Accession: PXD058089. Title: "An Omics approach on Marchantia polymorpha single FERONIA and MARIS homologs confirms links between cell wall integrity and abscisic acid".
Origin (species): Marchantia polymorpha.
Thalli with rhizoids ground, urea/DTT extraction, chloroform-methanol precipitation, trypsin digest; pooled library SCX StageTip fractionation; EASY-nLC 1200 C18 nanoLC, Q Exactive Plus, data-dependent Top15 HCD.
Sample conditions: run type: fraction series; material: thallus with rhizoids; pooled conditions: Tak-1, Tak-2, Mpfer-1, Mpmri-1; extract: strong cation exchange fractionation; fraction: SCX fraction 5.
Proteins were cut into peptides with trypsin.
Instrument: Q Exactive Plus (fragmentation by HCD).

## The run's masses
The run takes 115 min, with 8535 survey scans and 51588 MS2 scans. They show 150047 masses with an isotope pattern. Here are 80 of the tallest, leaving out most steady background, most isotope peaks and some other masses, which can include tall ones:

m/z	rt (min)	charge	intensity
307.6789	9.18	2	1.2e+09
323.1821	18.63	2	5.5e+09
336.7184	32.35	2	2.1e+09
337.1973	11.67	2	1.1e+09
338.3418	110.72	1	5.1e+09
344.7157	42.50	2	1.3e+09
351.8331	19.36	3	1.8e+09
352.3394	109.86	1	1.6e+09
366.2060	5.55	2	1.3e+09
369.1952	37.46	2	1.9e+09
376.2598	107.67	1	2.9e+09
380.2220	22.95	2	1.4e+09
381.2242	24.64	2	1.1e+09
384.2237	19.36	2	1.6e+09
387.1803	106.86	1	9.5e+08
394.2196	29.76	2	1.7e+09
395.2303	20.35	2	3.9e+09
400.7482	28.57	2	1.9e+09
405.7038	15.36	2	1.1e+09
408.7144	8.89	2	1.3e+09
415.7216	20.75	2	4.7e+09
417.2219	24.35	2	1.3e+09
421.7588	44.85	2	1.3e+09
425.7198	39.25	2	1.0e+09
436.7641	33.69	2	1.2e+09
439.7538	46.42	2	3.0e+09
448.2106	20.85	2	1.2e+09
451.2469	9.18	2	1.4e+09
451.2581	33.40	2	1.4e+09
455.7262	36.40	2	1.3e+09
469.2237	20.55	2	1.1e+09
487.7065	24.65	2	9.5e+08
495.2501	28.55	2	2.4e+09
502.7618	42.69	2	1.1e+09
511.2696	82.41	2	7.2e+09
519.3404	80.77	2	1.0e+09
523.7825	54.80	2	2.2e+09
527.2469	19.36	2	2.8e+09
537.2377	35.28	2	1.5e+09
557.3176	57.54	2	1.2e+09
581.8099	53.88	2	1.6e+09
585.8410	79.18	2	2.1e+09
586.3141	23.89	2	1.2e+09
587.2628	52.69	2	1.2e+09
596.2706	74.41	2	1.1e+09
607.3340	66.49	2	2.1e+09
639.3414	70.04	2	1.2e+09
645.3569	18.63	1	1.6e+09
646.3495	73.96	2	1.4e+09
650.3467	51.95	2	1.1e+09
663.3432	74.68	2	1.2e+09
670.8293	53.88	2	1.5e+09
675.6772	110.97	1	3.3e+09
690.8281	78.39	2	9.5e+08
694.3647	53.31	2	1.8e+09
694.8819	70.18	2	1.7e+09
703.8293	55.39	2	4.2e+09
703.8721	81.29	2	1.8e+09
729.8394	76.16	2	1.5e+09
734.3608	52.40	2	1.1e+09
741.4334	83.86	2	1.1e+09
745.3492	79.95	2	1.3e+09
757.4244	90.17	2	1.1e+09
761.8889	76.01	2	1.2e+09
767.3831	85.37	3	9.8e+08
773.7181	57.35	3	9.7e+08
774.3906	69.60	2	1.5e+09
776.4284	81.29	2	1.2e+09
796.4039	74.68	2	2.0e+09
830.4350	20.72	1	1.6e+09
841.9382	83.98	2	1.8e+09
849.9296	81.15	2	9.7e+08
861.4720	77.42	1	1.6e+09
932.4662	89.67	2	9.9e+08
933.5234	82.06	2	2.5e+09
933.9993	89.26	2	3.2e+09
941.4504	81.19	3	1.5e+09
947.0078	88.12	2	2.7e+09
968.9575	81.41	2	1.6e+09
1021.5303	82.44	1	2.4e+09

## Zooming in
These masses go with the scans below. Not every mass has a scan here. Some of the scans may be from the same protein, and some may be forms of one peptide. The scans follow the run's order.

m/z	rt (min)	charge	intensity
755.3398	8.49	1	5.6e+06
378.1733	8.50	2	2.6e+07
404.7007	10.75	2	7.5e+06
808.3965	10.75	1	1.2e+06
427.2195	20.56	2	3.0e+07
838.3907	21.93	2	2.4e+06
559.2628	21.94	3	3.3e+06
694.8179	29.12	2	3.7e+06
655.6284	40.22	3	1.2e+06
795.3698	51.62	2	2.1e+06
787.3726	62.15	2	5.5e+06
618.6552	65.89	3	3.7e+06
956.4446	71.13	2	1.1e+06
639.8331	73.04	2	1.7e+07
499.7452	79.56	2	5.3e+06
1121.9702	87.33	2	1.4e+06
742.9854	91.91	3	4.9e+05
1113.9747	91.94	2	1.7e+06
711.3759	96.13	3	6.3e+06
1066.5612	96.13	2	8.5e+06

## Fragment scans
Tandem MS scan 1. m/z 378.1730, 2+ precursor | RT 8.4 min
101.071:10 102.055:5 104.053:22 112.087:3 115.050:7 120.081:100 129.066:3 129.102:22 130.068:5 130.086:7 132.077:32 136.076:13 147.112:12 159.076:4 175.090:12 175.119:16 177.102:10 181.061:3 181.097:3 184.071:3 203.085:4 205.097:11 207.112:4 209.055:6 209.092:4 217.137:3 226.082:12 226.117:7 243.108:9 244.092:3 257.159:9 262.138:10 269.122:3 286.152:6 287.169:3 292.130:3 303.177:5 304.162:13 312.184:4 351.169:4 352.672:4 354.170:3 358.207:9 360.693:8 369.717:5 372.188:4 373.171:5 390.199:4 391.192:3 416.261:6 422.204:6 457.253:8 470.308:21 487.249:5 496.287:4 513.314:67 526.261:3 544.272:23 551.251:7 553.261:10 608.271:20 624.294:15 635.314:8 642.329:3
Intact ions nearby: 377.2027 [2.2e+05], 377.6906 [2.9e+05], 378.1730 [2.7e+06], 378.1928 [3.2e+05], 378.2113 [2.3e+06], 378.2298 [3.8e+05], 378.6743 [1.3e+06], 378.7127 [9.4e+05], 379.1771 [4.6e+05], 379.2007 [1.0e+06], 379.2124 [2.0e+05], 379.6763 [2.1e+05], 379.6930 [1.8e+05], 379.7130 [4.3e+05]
Fragment assignments:
- 147.112: y_1
- 351.169: y_3
- 422.204: y_4
- 551.251: y_5
- 608.271: y_6
- 205.097: b_2
- 129.102: y_1-18
- 130.086: y_1-17
- 287.169: y_3-64
- 358.207: y_4-64
- 487.249: y_5-64
- 544.272: y_6-64
- 177.102: a_2
- 102.055: immonium E
- 104.053: immonium M
- 120.081: immonium F
Match: FGEAGM[Oxidation]K
Reliability: very strong, 99%

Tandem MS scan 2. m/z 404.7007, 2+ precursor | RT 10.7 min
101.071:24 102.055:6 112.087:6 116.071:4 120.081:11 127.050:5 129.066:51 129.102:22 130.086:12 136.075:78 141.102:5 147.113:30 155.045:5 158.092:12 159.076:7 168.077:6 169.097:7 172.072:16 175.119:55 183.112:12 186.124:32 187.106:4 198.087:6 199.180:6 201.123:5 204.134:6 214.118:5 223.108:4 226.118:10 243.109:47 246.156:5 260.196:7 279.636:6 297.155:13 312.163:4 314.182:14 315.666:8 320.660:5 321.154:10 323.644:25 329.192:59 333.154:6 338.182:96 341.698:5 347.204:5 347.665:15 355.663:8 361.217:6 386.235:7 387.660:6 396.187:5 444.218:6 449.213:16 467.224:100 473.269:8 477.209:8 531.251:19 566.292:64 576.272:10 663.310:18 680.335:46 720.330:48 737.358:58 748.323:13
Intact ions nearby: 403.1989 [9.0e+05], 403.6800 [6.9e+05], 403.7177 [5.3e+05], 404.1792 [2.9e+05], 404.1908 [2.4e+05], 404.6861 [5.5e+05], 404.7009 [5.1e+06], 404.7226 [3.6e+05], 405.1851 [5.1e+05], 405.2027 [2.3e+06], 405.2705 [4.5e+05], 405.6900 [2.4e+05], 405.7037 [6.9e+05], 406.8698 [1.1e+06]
Fragment assignments:
- 175.119: y_1
- 338.182: y_2
- 467.224: y_3
- 566.292: y_4
- 680.335: y_5
- 737.358: y_6
- 129.066: b_2
- 243.109: b_3
- 158.092: y_1-17
- 321.154: y_2-17
- 449.213: y_3-18
- 663.310: y_5-17
- 720.330: y_6-17
- 101.071: a_2
- 396.187: precursor-17(2+)
- 172.072: int. GN
- 186.124: int. NV-28
- 214.118: int. NV
- 102.055: immonium E
- 112.087: immonium R-17
- 136.075: immonium Y
Match: AGNVEYR
Reliability: very strong, 99%

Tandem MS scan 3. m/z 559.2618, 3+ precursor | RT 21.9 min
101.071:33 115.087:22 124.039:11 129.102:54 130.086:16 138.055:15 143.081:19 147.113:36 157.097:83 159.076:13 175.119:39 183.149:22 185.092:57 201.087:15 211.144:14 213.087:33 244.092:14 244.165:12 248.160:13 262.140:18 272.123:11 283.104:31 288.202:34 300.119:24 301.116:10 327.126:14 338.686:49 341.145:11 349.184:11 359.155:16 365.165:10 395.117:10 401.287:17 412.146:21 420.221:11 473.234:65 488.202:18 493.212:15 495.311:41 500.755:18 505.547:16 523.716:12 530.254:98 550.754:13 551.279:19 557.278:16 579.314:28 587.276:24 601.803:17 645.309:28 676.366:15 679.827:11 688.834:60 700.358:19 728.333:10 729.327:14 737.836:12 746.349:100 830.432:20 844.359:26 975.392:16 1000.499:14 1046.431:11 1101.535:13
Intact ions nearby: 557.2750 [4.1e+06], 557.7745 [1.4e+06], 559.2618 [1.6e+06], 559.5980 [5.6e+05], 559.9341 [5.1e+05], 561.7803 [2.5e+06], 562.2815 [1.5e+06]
Fragment assignments:
- 147.113: y_1
- 262.140: y_2
- 473.234: y_4
- 587.276: y_5
- 700.358: y_6
- 1000.499: y_9
- 500.755: y_9(2+)
- 551.279: y_10(2+)
- 601.803: y_11(2+)
- 688.834: y_13(2+)
- 746.349: y_14(2+)
- 530.254: y_15(3+)
- 185.092: b_2
- 300.119: b_3
- 129.102: y_1-18
- 130.086: y_1-17
- 359.155: y_3-17
- 679.827: y_13-18(2+)
- 737.836: y_14-17(2+)
- 157.097: a_2
- 272.123: a_3
- 159.076: int. TG
- 213.087: int. PD
Match: SPDSSTTGDKLNPNDK
Reliability: very strong, 99%

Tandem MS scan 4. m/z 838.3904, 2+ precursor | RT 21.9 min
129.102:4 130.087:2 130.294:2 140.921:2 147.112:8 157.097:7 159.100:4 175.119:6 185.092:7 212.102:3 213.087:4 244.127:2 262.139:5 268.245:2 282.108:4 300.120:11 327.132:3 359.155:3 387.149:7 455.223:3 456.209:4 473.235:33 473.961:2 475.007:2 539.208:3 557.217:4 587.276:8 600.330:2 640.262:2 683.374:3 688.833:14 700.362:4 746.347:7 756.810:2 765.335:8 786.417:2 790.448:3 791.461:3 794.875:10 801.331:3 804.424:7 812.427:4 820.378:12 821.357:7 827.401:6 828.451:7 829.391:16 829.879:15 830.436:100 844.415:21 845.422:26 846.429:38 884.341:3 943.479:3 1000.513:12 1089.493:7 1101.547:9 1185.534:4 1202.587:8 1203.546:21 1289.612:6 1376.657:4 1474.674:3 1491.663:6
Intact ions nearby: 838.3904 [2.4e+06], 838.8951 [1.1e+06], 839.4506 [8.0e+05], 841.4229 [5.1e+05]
Same neutral mass as scan 3, at another charge and at about the same time. The peaks in common include that scan's y_1, y_2, y_4, y_5, y_6, y_9, y_13(2+) and y_14(2+).
Fragment assignments:
- 147.112: y_1
- 262.139: y_2
- 473.235: y_4
- 587.276: y_5
- 700.362: y_6
- 828.451: y_7
- 943.479: y_8
- 1000.513: y_9
- 1101.547: y_10
- 1202.587: y_11
- 1289.612: y_12
- 1376.657: y_13
- 688.833: y_13(2+)
- 746.347: y_14(2+)
- 794.875: y_15(2+)
- 185.092: b_2
- 300.120: b_3
- 387.149: b_4
- 1089.493: b_11
- 1203.546: b_12
- 765.335: b_15(2+)
- 129.102: y_1-18
- 130.087: y_1-17
- 244.127: y_2-18
- 359.155: y_3-17
- 455.223: y_4-18
- 456.209: y_4-17
- 1474.674: y_14-17
- 282.108: b_3-18
- 557.217: b_6-18
- 1185.534: b_12-18
- 157.097: a_2
- 829.391: precursor-18(2+)
- 829.879: precursor-17(2+)
- 212.102: int. NP
- 213.087: int. PD
Match: SPDSSTTGDKLNPNDK
Reliability: very strong, 99%

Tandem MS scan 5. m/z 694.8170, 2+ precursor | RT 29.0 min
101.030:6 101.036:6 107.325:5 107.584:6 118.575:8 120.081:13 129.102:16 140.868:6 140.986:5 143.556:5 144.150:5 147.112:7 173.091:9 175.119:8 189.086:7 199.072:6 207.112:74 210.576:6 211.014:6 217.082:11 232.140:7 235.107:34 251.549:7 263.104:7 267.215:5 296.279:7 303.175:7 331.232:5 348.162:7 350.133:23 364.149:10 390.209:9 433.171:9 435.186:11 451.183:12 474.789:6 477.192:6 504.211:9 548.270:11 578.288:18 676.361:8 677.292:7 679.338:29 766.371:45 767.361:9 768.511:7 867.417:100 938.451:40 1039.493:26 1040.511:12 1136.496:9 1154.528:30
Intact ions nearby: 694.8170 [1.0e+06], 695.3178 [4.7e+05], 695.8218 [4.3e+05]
Fragment assignments:
- 175.119: y_1
- 232.140: y_2
- 303.175: y_3
- 390.209: y_4
- 578.288: y_6
- 679.338: y_7
- 766.371: y_8
- 867.417: y_9
- 938.451: y_10
- 1039.493: y_11
- 1154.528: y_12
- 235.107: b_2
- 350.133: b_3
- 451.183: b_4
- 433.171: b_4-18
- 504.211: b_5-18
- 207.112: a_2
- 173.091: int. TA
- 189.086: int. TS
- 199.072: int. DT-18
- 217.082: int. DT
- 263.104: int. FD
- 364.149: int. FDT
- 435.186: int. FDTA
- 120.081: immonium F
Match: SFDTATSTSTSAGR
Reliability: very strong, 99%

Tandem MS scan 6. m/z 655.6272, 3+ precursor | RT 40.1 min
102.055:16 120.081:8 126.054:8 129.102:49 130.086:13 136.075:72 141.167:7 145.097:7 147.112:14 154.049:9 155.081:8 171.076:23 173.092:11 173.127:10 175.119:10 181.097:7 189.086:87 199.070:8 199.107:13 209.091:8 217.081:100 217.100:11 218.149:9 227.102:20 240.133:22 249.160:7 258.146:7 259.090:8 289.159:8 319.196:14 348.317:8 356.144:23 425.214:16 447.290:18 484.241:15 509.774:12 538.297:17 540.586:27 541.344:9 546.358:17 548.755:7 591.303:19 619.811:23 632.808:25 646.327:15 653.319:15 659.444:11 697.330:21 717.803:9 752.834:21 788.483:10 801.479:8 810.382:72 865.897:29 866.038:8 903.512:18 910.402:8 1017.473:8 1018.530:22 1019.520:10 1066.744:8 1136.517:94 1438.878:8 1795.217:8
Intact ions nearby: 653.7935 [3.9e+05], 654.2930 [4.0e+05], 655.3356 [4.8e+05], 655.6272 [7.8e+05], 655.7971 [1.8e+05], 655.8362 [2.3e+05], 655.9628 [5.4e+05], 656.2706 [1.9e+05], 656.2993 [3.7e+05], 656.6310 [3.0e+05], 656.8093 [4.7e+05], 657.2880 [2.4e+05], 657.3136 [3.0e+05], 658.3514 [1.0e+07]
Fragment assignments:
- 175.119: y_1
- 425.214: y_3
- 538.297: y_4
- 653.319: y_5
- 1136.517: y_9
- 632.808: y_10(2+)
- 697.330: y_11(2+)
- 810.382: y_13(2+)
- 540.586: y_13(3+)
- 217.081: b_2
- 865.897: y_14-18(2+)
- 199.070: b_2-18
- 189.086: a_2
- 199.107: int. EP-28
- 209.091: int. EP-18
- 227.102: int. EP
- 240.133: int. EK-18
- 258.146: int. EK
- 259.090: int. EE
- 356.144: int. EEP
- 484.241: int. PEEK
- 102.055: immonium E
- 136.075: immonium Y
Match: SEEPEEKPEEQDIYSR
Reliability: very strong, 98%

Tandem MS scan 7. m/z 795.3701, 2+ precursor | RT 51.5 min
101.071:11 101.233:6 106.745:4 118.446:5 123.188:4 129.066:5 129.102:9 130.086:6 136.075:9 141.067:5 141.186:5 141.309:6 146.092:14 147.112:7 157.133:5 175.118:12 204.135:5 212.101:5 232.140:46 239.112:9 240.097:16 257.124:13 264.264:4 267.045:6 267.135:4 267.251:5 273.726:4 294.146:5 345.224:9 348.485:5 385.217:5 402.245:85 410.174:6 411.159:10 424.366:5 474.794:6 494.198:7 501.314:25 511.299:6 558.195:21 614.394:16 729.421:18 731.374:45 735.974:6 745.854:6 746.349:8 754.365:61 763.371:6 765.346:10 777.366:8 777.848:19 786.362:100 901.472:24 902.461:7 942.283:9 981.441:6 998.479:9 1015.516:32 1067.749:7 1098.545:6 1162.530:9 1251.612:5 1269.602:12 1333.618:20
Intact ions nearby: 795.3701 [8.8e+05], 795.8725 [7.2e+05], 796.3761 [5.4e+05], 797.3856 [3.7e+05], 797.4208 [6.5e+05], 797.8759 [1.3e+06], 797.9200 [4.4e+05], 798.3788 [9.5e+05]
Fragment assignments:
- 175.118: y_1
- 232.140: y_2
- 345.224: y_3
- 402.245: y_4
- 501.314: y_5
- 614.394: y_6
- 729.421: y_7
- 901.472: y_9
- 1015.516: y_10
- 1333.618: y_13
- 257.124: b_2
- 385.217: y_4-17
- 998.479: y_10-17
- 1098.545: y_11-64
- 239.112: b_2-18
- 240.097: b_2-17
- 410.174: b_4-18
- 411.159: b_4-17
- 558.195: b_5-17
- 101.071: a_1
- 763.371: precursor-64(2+)
- 786.362: precursor-18(2+)
Match: QQGNM[Oxidation]NGDDLVGLGR
Reliability: very strong, 99%

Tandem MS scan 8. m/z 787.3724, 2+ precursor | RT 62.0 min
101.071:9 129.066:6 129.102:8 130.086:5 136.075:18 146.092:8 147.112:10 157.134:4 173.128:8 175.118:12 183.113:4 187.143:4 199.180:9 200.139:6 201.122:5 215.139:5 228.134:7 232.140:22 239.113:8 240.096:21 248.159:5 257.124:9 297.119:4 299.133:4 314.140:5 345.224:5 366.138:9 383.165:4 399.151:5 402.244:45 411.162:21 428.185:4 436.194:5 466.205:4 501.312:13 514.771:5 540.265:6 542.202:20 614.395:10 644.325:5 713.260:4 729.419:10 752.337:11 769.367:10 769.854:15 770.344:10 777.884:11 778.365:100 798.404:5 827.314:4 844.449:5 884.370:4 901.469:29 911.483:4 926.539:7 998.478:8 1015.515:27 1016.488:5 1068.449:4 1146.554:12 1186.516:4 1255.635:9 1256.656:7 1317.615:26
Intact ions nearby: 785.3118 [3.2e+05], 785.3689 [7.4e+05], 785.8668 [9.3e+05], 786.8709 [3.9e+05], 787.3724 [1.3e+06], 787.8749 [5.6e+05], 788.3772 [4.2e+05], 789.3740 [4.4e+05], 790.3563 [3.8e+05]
Compared with scan 7, the neutral mass is about 16.00 Da lighter. The peaks in common include that scan's y_2, y_3, y_4, y_5, y_6, y_7, y_9 and y_10. Shifted by that mass: that scan's y_13 to 1317.615.
Fragment assignments:
- 175.118: y_1
- 232.140: y_2
- 345.224: y_3
- 402.244: y_4
- 501.312: y_5
- 614.395: y_6
- 729.419: y_7
- 844.449: y_8
- 901.469: y_9
- 1015.515: y_10
- 1146.554: y_11
- 1317.615: y_13
- 257.124: b_2
- 428.185: b_4
- 998.478: y_10-17
- 239.113: b_2-18
- 240.096: b_2-17
- 297.119: b_3-17
- 411.162: b_4-17
- 542.202: b_5-17
- 713.260: b_7-17
- 827.314: b_8-18
- 101.071: a_1
- 778.365: precursor-18(2+)
- 228.134: int. GLG
Match: QQGNMNGDDLVGLGR
Reliability: very strong, 99%

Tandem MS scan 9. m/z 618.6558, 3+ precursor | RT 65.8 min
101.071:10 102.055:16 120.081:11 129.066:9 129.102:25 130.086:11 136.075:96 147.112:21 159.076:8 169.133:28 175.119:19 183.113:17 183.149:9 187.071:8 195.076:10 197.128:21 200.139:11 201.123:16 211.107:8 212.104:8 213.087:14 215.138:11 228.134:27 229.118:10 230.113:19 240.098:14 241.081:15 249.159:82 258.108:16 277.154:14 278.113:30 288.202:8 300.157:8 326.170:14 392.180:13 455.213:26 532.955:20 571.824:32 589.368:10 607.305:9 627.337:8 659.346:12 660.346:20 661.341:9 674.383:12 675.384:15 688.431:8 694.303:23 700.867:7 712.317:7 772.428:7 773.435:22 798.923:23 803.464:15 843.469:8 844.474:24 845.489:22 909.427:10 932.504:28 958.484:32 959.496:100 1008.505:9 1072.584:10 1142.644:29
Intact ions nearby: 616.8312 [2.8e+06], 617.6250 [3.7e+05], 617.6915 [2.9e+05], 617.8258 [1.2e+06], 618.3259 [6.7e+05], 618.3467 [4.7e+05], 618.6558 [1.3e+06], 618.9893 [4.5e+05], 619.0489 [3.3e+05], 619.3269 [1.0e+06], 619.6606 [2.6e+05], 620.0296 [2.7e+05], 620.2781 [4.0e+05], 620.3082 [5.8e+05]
Fragment assignments:
- 147.112: y_1
- 589.368: y_5
- 688.431: y_6
- 803.464: y_7
- 932.504: y_8
- 1142.644: y_10
- 571.824: y_10(2+)
- 700.867: y_12(2+)
- 798.923: y_14(2+)
- 532.955: y_14(3+)
- 258.108: b_2
- 712.317: b_6
- 129.102: y_1-18
- 130.086: y_1-17
- 627.337: y_11-18(2+)
- 240.098: b_2-18
- 241.081: b_2-17
- 694.303: b_6-18
- 101.071: a_1
- 230.113: a_2
- 326.170: int. EPV
- 455.213: int. EPVE
- 102.055: immonium E
Match: QEPVEEPLEDVNSLKK
Reliability: very strong, 99%

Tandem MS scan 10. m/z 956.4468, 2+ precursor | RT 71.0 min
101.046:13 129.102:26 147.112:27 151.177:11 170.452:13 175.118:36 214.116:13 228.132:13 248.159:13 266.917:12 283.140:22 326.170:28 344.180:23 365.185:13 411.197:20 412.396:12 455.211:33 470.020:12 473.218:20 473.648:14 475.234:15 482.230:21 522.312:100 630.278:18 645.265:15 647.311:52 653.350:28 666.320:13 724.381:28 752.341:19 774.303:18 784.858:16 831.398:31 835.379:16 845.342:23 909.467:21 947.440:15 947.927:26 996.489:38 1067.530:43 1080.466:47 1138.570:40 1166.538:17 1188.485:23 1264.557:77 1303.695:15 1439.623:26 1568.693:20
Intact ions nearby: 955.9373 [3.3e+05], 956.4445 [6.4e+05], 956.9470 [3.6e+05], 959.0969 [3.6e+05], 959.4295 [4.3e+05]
Fragment assignments:
- 175.118: y_1
- 522.312: y_4
- 653.350: y_5
- 724.381: y_6
- 909.467: y_8
- 996.489: y_9
- 1067.530: y_10
- 1138.570: y_11
- 1568.693: y_15
- 784.858: y_15(2+)
- 835.379: y_16(2+)
- 344.180: b_3
- 473.218: b_4
- 645.265: b_6
- 774.303: b_7
- 845.342: b_8
- 1188.485: b_12
- 326.170: b_3-18
- 455.211: b_4-18
- 947.440: precursor-18(2+)
- 947.927: precursor-17(2+)
Match: [Acetyl]-SLTEGDEAASNAAMPIHR
Reliability: very strong, 99%

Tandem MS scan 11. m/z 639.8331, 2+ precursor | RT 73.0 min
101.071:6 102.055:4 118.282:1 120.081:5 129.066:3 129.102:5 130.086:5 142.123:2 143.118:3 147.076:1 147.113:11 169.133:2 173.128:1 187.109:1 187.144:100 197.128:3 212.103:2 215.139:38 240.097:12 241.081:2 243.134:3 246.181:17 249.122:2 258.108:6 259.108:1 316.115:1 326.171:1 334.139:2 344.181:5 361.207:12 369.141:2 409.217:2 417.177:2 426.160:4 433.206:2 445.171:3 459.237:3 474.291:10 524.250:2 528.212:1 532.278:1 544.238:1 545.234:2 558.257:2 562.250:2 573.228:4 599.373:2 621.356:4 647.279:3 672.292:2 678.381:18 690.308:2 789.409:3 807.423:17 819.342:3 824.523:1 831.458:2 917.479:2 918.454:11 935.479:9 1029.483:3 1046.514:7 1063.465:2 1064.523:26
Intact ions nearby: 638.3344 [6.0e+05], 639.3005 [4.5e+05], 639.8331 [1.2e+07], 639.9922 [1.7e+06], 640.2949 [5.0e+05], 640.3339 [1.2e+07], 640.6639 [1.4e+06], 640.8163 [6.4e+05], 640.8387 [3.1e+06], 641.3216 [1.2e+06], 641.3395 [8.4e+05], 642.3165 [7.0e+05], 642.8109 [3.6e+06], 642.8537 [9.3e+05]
Fragment assignments:
- 147.113: y_1
- 246.181: y_2
- 361.207: y_3
- 474.291: y_4
- 621.356: y_5
- 678.381: y_6
- 807.423: y_7
- 935.479: y_8
- 1064.523: y_9
- 215.139: b_2
- 344.181: b_3
- 918.454: b_8
- 129.102: y_1-18
- 130.086: y_1-17
- 789.409: y_7-18
- 917.479: y_8-18
- 459.237: y_8-18(2+)
- 1046.514: y_9-18
- 524.250: y_9-17(2+)
- 197.128: b_2-18
- 326.171: b_3-18
- 187.144: a_2
- 240.097: int. EQ-18
- 243.134: int. LE
- 258.108: int. EQ
- 334.139: int. EGF
- 433.206: int. GFLD
- 101.071: immonium Q
- 102.055: immonium E
- 120.081: immonium F
Match: TLEQEGFLDVK
Reliability: very strong, 99%

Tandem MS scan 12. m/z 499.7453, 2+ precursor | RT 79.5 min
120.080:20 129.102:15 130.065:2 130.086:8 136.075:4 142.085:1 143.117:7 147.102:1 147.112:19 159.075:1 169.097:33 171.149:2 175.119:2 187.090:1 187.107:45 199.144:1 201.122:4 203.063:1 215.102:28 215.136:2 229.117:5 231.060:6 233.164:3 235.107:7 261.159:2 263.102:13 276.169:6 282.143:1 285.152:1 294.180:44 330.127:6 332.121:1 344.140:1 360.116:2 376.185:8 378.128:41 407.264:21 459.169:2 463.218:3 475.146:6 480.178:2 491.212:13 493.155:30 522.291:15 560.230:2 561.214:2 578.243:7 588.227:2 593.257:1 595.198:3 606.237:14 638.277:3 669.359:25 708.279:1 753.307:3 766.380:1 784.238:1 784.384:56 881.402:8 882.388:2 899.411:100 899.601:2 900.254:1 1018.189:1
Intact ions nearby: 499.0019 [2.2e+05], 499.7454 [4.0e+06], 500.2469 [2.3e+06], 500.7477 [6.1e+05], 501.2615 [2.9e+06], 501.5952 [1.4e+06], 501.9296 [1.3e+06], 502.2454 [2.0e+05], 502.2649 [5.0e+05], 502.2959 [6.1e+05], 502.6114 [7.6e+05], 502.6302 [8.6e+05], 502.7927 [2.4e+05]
Fragment assignments:
- 147.112: y_1
- 294.180: y_2
- 407.264: y_3
- 522.291: y_4
- 669.359: y_5
- 784.384: y_6
- 899.411: y_7
- 215.102: b_2
- 330.127: b_3
- 129.102: y_1-18
- 130.086: y_1-17
- 276.169: y_2-18
- 766.380: y_6-18
- 881.402: y_7-18
- 882.388: y_7-17
- 187.107: a_2
- 201.122: int. DL-28
- 203.063: int. DD-28
- 229.117: int. DL
- 231.060: int. DD
- 233.164: int. LF-28
- 235.107: int. DF-28
- 261.159: int. LF
- 263.102: int. DF
- 376.185: int. FDL
- 378.128: int. DDF
- 491.212: int. DFDL
- 493.155: int. DDFD
- 120.080: immonium F
Match: VDDFDLFK
Reliability: very strong, 99%

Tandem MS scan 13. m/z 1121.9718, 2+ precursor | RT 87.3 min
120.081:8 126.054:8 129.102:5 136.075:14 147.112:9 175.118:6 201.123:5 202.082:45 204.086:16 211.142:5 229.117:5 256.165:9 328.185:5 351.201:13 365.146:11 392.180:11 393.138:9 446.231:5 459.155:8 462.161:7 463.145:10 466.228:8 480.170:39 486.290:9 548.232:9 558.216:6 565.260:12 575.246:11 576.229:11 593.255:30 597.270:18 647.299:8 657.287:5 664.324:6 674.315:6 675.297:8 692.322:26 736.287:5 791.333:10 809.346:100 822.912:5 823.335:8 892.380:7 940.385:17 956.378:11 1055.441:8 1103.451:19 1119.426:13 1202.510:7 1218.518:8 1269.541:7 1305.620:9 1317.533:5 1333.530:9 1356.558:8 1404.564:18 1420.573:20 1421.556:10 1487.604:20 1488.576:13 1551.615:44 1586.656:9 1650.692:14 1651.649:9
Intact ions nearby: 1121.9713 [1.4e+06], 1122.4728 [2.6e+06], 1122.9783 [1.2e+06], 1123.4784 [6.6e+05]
Fragment assignments:
- 147.112: y_1
- 351.201: y_3
- 466.228: y_4
- 597.270: y_5
- 809.346: y_7
- 956.378: y_8
- 1218.518: y_10
- 1333.530: y_11
- 1420.573: y_12
- 1551.615: y_13
- 1650.692: y_14
- 202.082: b_2
- 365.146: b_3
- 480.170: b_4
- 593.255: b_5
- 692.322: b_6
- 129.102: y_1-18
- 791.333: y_7-18
- 1055.441: y_9-64
- 462.161: b_4-18
- 463.145: b_4-17
- 575.246: b_5-18
- 576.229: b_5-17
- 674.315: b_6-18
- 675.297: b_6-17
- 892.380: b_8-18
- 1269.541: b_11-18
- 565.260: a_5
- 664.324: a_6
- 201.123: int. DL-28
- 229.117: int. DL
- 328.185: int. DLV
- 392.180: int. YDL
- 393.138: int. NYD
- 459.155: int. PDMD
- 120.081: immonium F
- 136.075: immonium Y
Match: SNYDLVMSDVYM[Oxidation]PDMDGFK
Reliability: strong, 95%
Lower-ranked matches: SNYDLVM[Oxidation]SDVYMPDMDGFK (very weak, 5%)
The site of the modification is ambiguous.

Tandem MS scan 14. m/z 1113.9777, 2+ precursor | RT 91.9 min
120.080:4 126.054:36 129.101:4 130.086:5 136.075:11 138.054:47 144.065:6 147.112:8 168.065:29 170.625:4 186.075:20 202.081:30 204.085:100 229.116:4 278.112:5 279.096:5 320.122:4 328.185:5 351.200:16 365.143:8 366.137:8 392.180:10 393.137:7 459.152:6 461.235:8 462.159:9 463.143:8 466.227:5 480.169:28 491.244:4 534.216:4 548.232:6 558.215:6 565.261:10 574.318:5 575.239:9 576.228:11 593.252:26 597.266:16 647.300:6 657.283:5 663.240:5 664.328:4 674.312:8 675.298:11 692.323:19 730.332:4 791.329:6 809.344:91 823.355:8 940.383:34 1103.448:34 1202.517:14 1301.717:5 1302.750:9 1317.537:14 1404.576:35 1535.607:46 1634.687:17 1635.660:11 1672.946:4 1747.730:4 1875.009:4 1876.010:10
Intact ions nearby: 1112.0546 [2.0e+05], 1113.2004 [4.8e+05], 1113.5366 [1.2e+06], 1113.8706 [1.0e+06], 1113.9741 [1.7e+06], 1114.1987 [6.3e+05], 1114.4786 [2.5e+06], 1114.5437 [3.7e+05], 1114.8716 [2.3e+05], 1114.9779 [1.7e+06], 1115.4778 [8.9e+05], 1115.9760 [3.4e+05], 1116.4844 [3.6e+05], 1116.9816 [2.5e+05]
Relative to scan 13, the neutral mass is about 15.99 Da lighter. Recurring here: that scan's b_4, b_5, b_6, y_1, y_3, y_4, y_5 and y_7. Moved by the same mass: that scan's y_8 to 940.383, y_10 to 1202.517, y_11 to 1317.537, y_12 to 1404.576, y_13 to 1535.607.
Fragment assignments:
- 147.112: y_1
- 351.200: y_3
- 466.227: y_4
- 597.266: y_5
- 809.344: y_7
- 940.383: y_8
- 1103.448: y_9
- 1202.517: y_10
- 1317.537: y_11
- 1404.576: y_12
- 1535.607: y_13
- 1634.687: y_14
- 202.081: b_2
- 365.143: b_3
- 480.169: b_4
- 593.252: b_5
- 692.323: b_6
- 823.355: b_7
- 129.101: y_1-18
- 130.086: y_1-17
- 791.329: y_7-18
- 462.159: b_4-18
- 463.143: b_4-17
- 575.239: b_5-18
- 576.228: b_5-17
- 674.312: b_6-18
- 675.298: b_6-17
- 565.261: a_5
- 664.328: a_6
- 229.116: int. DL
- 278.112: int. NY
- 279.096: int. YD
- 320.122: int. DGF
- 328.185: int. DLV
- 392.180: int. YDL
- 393.137: int. NYD
- 459.152: int. PDMD
- 491.244: int. YDLV
- 663.240: int. PDMDGF
- 120.080: immonium F
- 136.075: immonium Y
Match: SNYDLVMSDVYMPDMDGFK
Reliability: very strong, 99%

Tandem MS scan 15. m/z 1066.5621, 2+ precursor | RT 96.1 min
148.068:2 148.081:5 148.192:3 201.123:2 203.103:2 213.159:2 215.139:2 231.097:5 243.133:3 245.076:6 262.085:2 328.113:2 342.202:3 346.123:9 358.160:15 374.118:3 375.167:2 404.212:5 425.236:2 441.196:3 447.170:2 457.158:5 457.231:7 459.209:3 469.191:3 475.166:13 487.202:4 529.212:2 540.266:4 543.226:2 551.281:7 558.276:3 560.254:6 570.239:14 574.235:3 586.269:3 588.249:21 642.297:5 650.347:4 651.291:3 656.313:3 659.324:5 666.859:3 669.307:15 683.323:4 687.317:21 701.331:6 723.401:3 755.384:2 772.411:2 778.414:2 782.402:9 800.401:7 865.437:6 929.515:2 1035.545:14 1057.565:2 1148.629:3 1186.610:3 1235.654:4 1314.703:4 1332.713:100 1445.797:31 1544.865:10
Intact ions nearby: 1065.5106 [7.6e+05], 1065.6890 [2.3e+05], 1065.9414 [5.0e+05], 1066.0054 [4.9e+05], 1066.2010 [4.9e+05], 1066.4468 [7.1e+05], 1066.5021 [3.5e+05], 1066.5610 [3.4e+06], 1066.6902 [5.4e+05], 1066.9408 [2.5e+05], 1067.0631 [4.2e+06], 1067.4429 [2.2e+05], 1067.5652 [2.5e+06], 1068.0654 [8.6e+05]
Fragment assignments:
- 404.212: y_4
- 551.281: y_5
- 650.347: y_6
- 778.414: y_7
- 865.437: y_8
- 1035.545: y_10
- 1148.629: y_11
- 1235.654: y_12
- 1332.713: y_13
- 666.859: y_13(2+)
- 1445.797: y_14
- 723.401: y_14(2+)
- 1544.865: y_15
- 231.097: b_2
- 346.123: b_3
- 475.166: b_4
- 588.249: b_5
- 687.317: b_6
- 800.401: b_7
- 1314.703: y_13-18
- 328.113: b_3-18
- 457.158: b_4-18
- 570.239: b_5-18
- 669.307: b_6-18
- 203.103: a_2
- 447.170: a_4
- 560.254: a_5
- 659.324: a_6
- 772.411: a_7
- 201.123: int. SI
- 213.159: int. LV
- 215.139: int. EL-28
- 243.133: int. EL
- 245.076: int. ED
- 342.202: int. ELV
- 358.160: int. DEL
- 374.118: int. EDE
- 457.231: int. DELV
- 487.202: int. EDEL
Match: TEDELVLPSIGLSQVFGAEK
Reliability: very strong, 99%

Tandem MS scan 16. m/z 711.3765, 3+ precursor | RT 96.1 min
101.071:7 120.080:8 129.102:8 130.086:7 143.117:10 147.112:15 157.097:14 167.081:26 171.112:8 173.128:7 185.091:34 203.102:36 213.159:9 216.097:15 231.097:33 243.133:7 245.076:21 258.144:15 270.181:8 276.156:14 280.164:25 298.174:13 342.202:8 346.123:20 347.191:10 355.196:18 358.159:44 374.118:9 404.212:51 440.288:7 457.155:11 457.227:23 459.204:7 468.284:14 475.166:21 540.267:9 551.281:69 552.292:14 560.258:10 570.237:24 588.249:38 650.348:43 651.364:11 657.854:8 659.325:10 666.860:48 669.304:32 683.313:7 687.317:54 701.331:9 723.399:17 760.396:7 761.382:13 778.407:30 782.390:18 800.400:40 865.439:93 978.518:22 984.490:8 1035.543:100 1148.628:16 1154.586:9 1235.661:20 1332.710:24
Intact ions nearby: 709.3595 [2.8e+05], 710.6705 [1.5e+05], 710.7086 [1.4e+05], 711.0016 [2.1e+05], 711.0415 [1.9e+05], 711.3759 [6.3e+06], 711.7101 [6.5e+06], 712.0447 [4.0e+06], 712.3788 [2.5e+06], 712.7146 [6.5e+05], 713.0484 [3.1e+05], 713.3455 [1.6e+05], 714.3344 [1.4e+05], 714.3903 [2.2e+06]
The same neutral mass as scan 15, in a different charge state and at about the same time. Recurring here: that scan's y_7, y_8, y_10, y_11, y_12, y_13, y_13(2+) and y_14(2+).
Fragment assignments:
- 147.112: y_1
- 276.156: y_2
- 347.191: y_3
- 404.212: y_4
- 551.281: y_5
- 650.348: y_6
- 778.407: y_7
- 865.439: y_8
- 978.518: y_9
- 1035.543: y_10
- 1148.628: y_11
- 1235.661: y_12
- 1332.710: y_13
- 666.860: y_13(2+)
- 723.399: y_14(2+)
- 231.097: b_2
- 346.123: b_3
- 475.166: b_4
- 588.249: b_5
- 687.317: b_6
- 800.400: b_7
- 984.490: b_9
- 1154.586: b_11
- 129.102: y_1-18
- 130.086: y_1-17
- 258.144: y_2-18
- 760.396: y_7-18
- 761.382: y_7-17
- 657.854: y_13-18(2+)
- 457.155: b_4-18
- 570.237: b_5-18
- 669.304: b_6-18
- 782.390: b_7-18
- 203.102: a_2
- 560.258: a_5
- 659.325: a_6
- 143.117: int. IG-28
- 157.097: int. PS-28
- 167.081: int. PS-18
- 171.112: int. IG
- 185.091: int. PS
- 213.159: int. LV
- 216.097: int. SQ
- 243.133: int. EL
- 245.076: int. ED
- 280.164: int. LPS-18
- 298.174: int. LPS
- 342.202: int. ELV
- 355.196: int. PSIG
- 358.159: int. DEL
- 374.118: int. EDE
- 457.227: int. DELV
- 468.284: int. PSIGL
- 101.071: immonium Q
- 120.080: immonium F
Match: TEDELVLPSIGLSQVFGAEK
Reliability: very strong, 99%

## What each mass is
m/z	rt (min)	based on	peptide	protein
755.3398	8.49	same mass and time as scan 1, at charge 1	FGEAGM[Oxidation]K	Serine aminopeptidase S33 domain-containing protein (A0AAF6AZQ3)
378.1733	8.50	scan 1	FGEAGM[Oxidation]K	Serine aminopeptidase S33 domain-containing protein (A0AAF6AZQ3)
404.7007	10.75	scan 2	AGNVEYR	Serine aminopeptidase S33 domain-containing protein (A0AAF6AZQ3)
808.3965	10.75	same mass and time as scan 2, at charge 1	AGNVEYR	Serine aminopeptidase S33 domain-containing protein (A0AAF6AZQ3)
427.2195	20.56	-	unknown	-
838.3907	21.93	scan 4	SPDSSTTGDKLNPNDK	Two-component response regulator (A0AAF6BC10)
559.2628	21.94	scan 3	SPDSSTTGDKLNPNDK	Two-component response regulator (A0AAF6BC10)
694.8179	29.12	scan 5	SFDTATSTSTSAGR	Two-component response regulator (A0AAF6BC10)
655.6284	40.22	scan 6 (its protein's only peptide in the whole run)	SEEPEEKPEEQDIYSR	SET domain-containing protein (A0A176VX75) (rests on one peptide)
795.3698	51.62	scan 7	QQGNM[Oxidation]NGDDLVGLGR	Two-component response regulator (A0AAF6BC10)
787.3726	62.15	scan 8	QQGNMNGDDLVGLGR	Two-component response regulator (A0AAF6BC10)
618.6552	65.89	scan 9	QEPVEEPLEDVNSLKK	Two-component response regulator (A0AAF6BC10)
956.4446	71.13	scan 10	[Acetyl]-SLTEGDEAASNAAMPIHR	pantothenate kinase (A0AAF6B313)
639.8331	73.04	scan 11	TLEQEGFLDVK	Serine aminopeptidase S33 domain-containing protein (A0AAF6AZQ3)
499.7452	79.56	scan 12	VDDFDLFK	pantothenate kinase (A0AAF6B313)
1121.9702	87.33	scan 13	SNYDLVMSDVYM[Oxidation]PDMDGFK (site uncertain)	Two-component response regulator (A0AAF6BC10)
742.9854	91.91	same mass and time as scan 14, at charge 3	SNYDLVMSDVYMPDMDGFK	Two-component response regulator (A0AAF6BC10)
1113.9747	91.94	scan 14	SNYDLVMSDVYMPDMDGFK	Two-component response regulator (A0AAF6BC10)
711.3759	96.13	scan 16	TEDELVLPSIGLSQVFGAEK	Two-component response regulator (A0AAF6BC10)
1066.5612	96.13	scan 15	TEDELVLPSIGLSQVFGAEK	Two-component response regulator (A0AAF6BC10)

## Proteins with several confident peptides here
- Scans 1, 2 and 11: 3 peptides of Serine aminopeptidase S33 domain-containing protein (Mp_3g11480, A0AAF6AZQ3). These scans cover residues 246-263 and 266-272 of its 359 residues.
- Scans 3, 4, 5, 7, 8, 9, 13, 14, 15 and 16: 6 peptides of Two-component response regulator (Mp_4g20600, A0AAF6BC10). These scans cover residues 4-33, 89-107, 203-218, 458-472 and 486-505 of its 579 residues.
- Scans 10 and 12: 2 peptides of pantothenate kinase (Mp_3g20790, A0AAF6B313). These scans cover residues 2-19 and 689-696 of its 892 residues.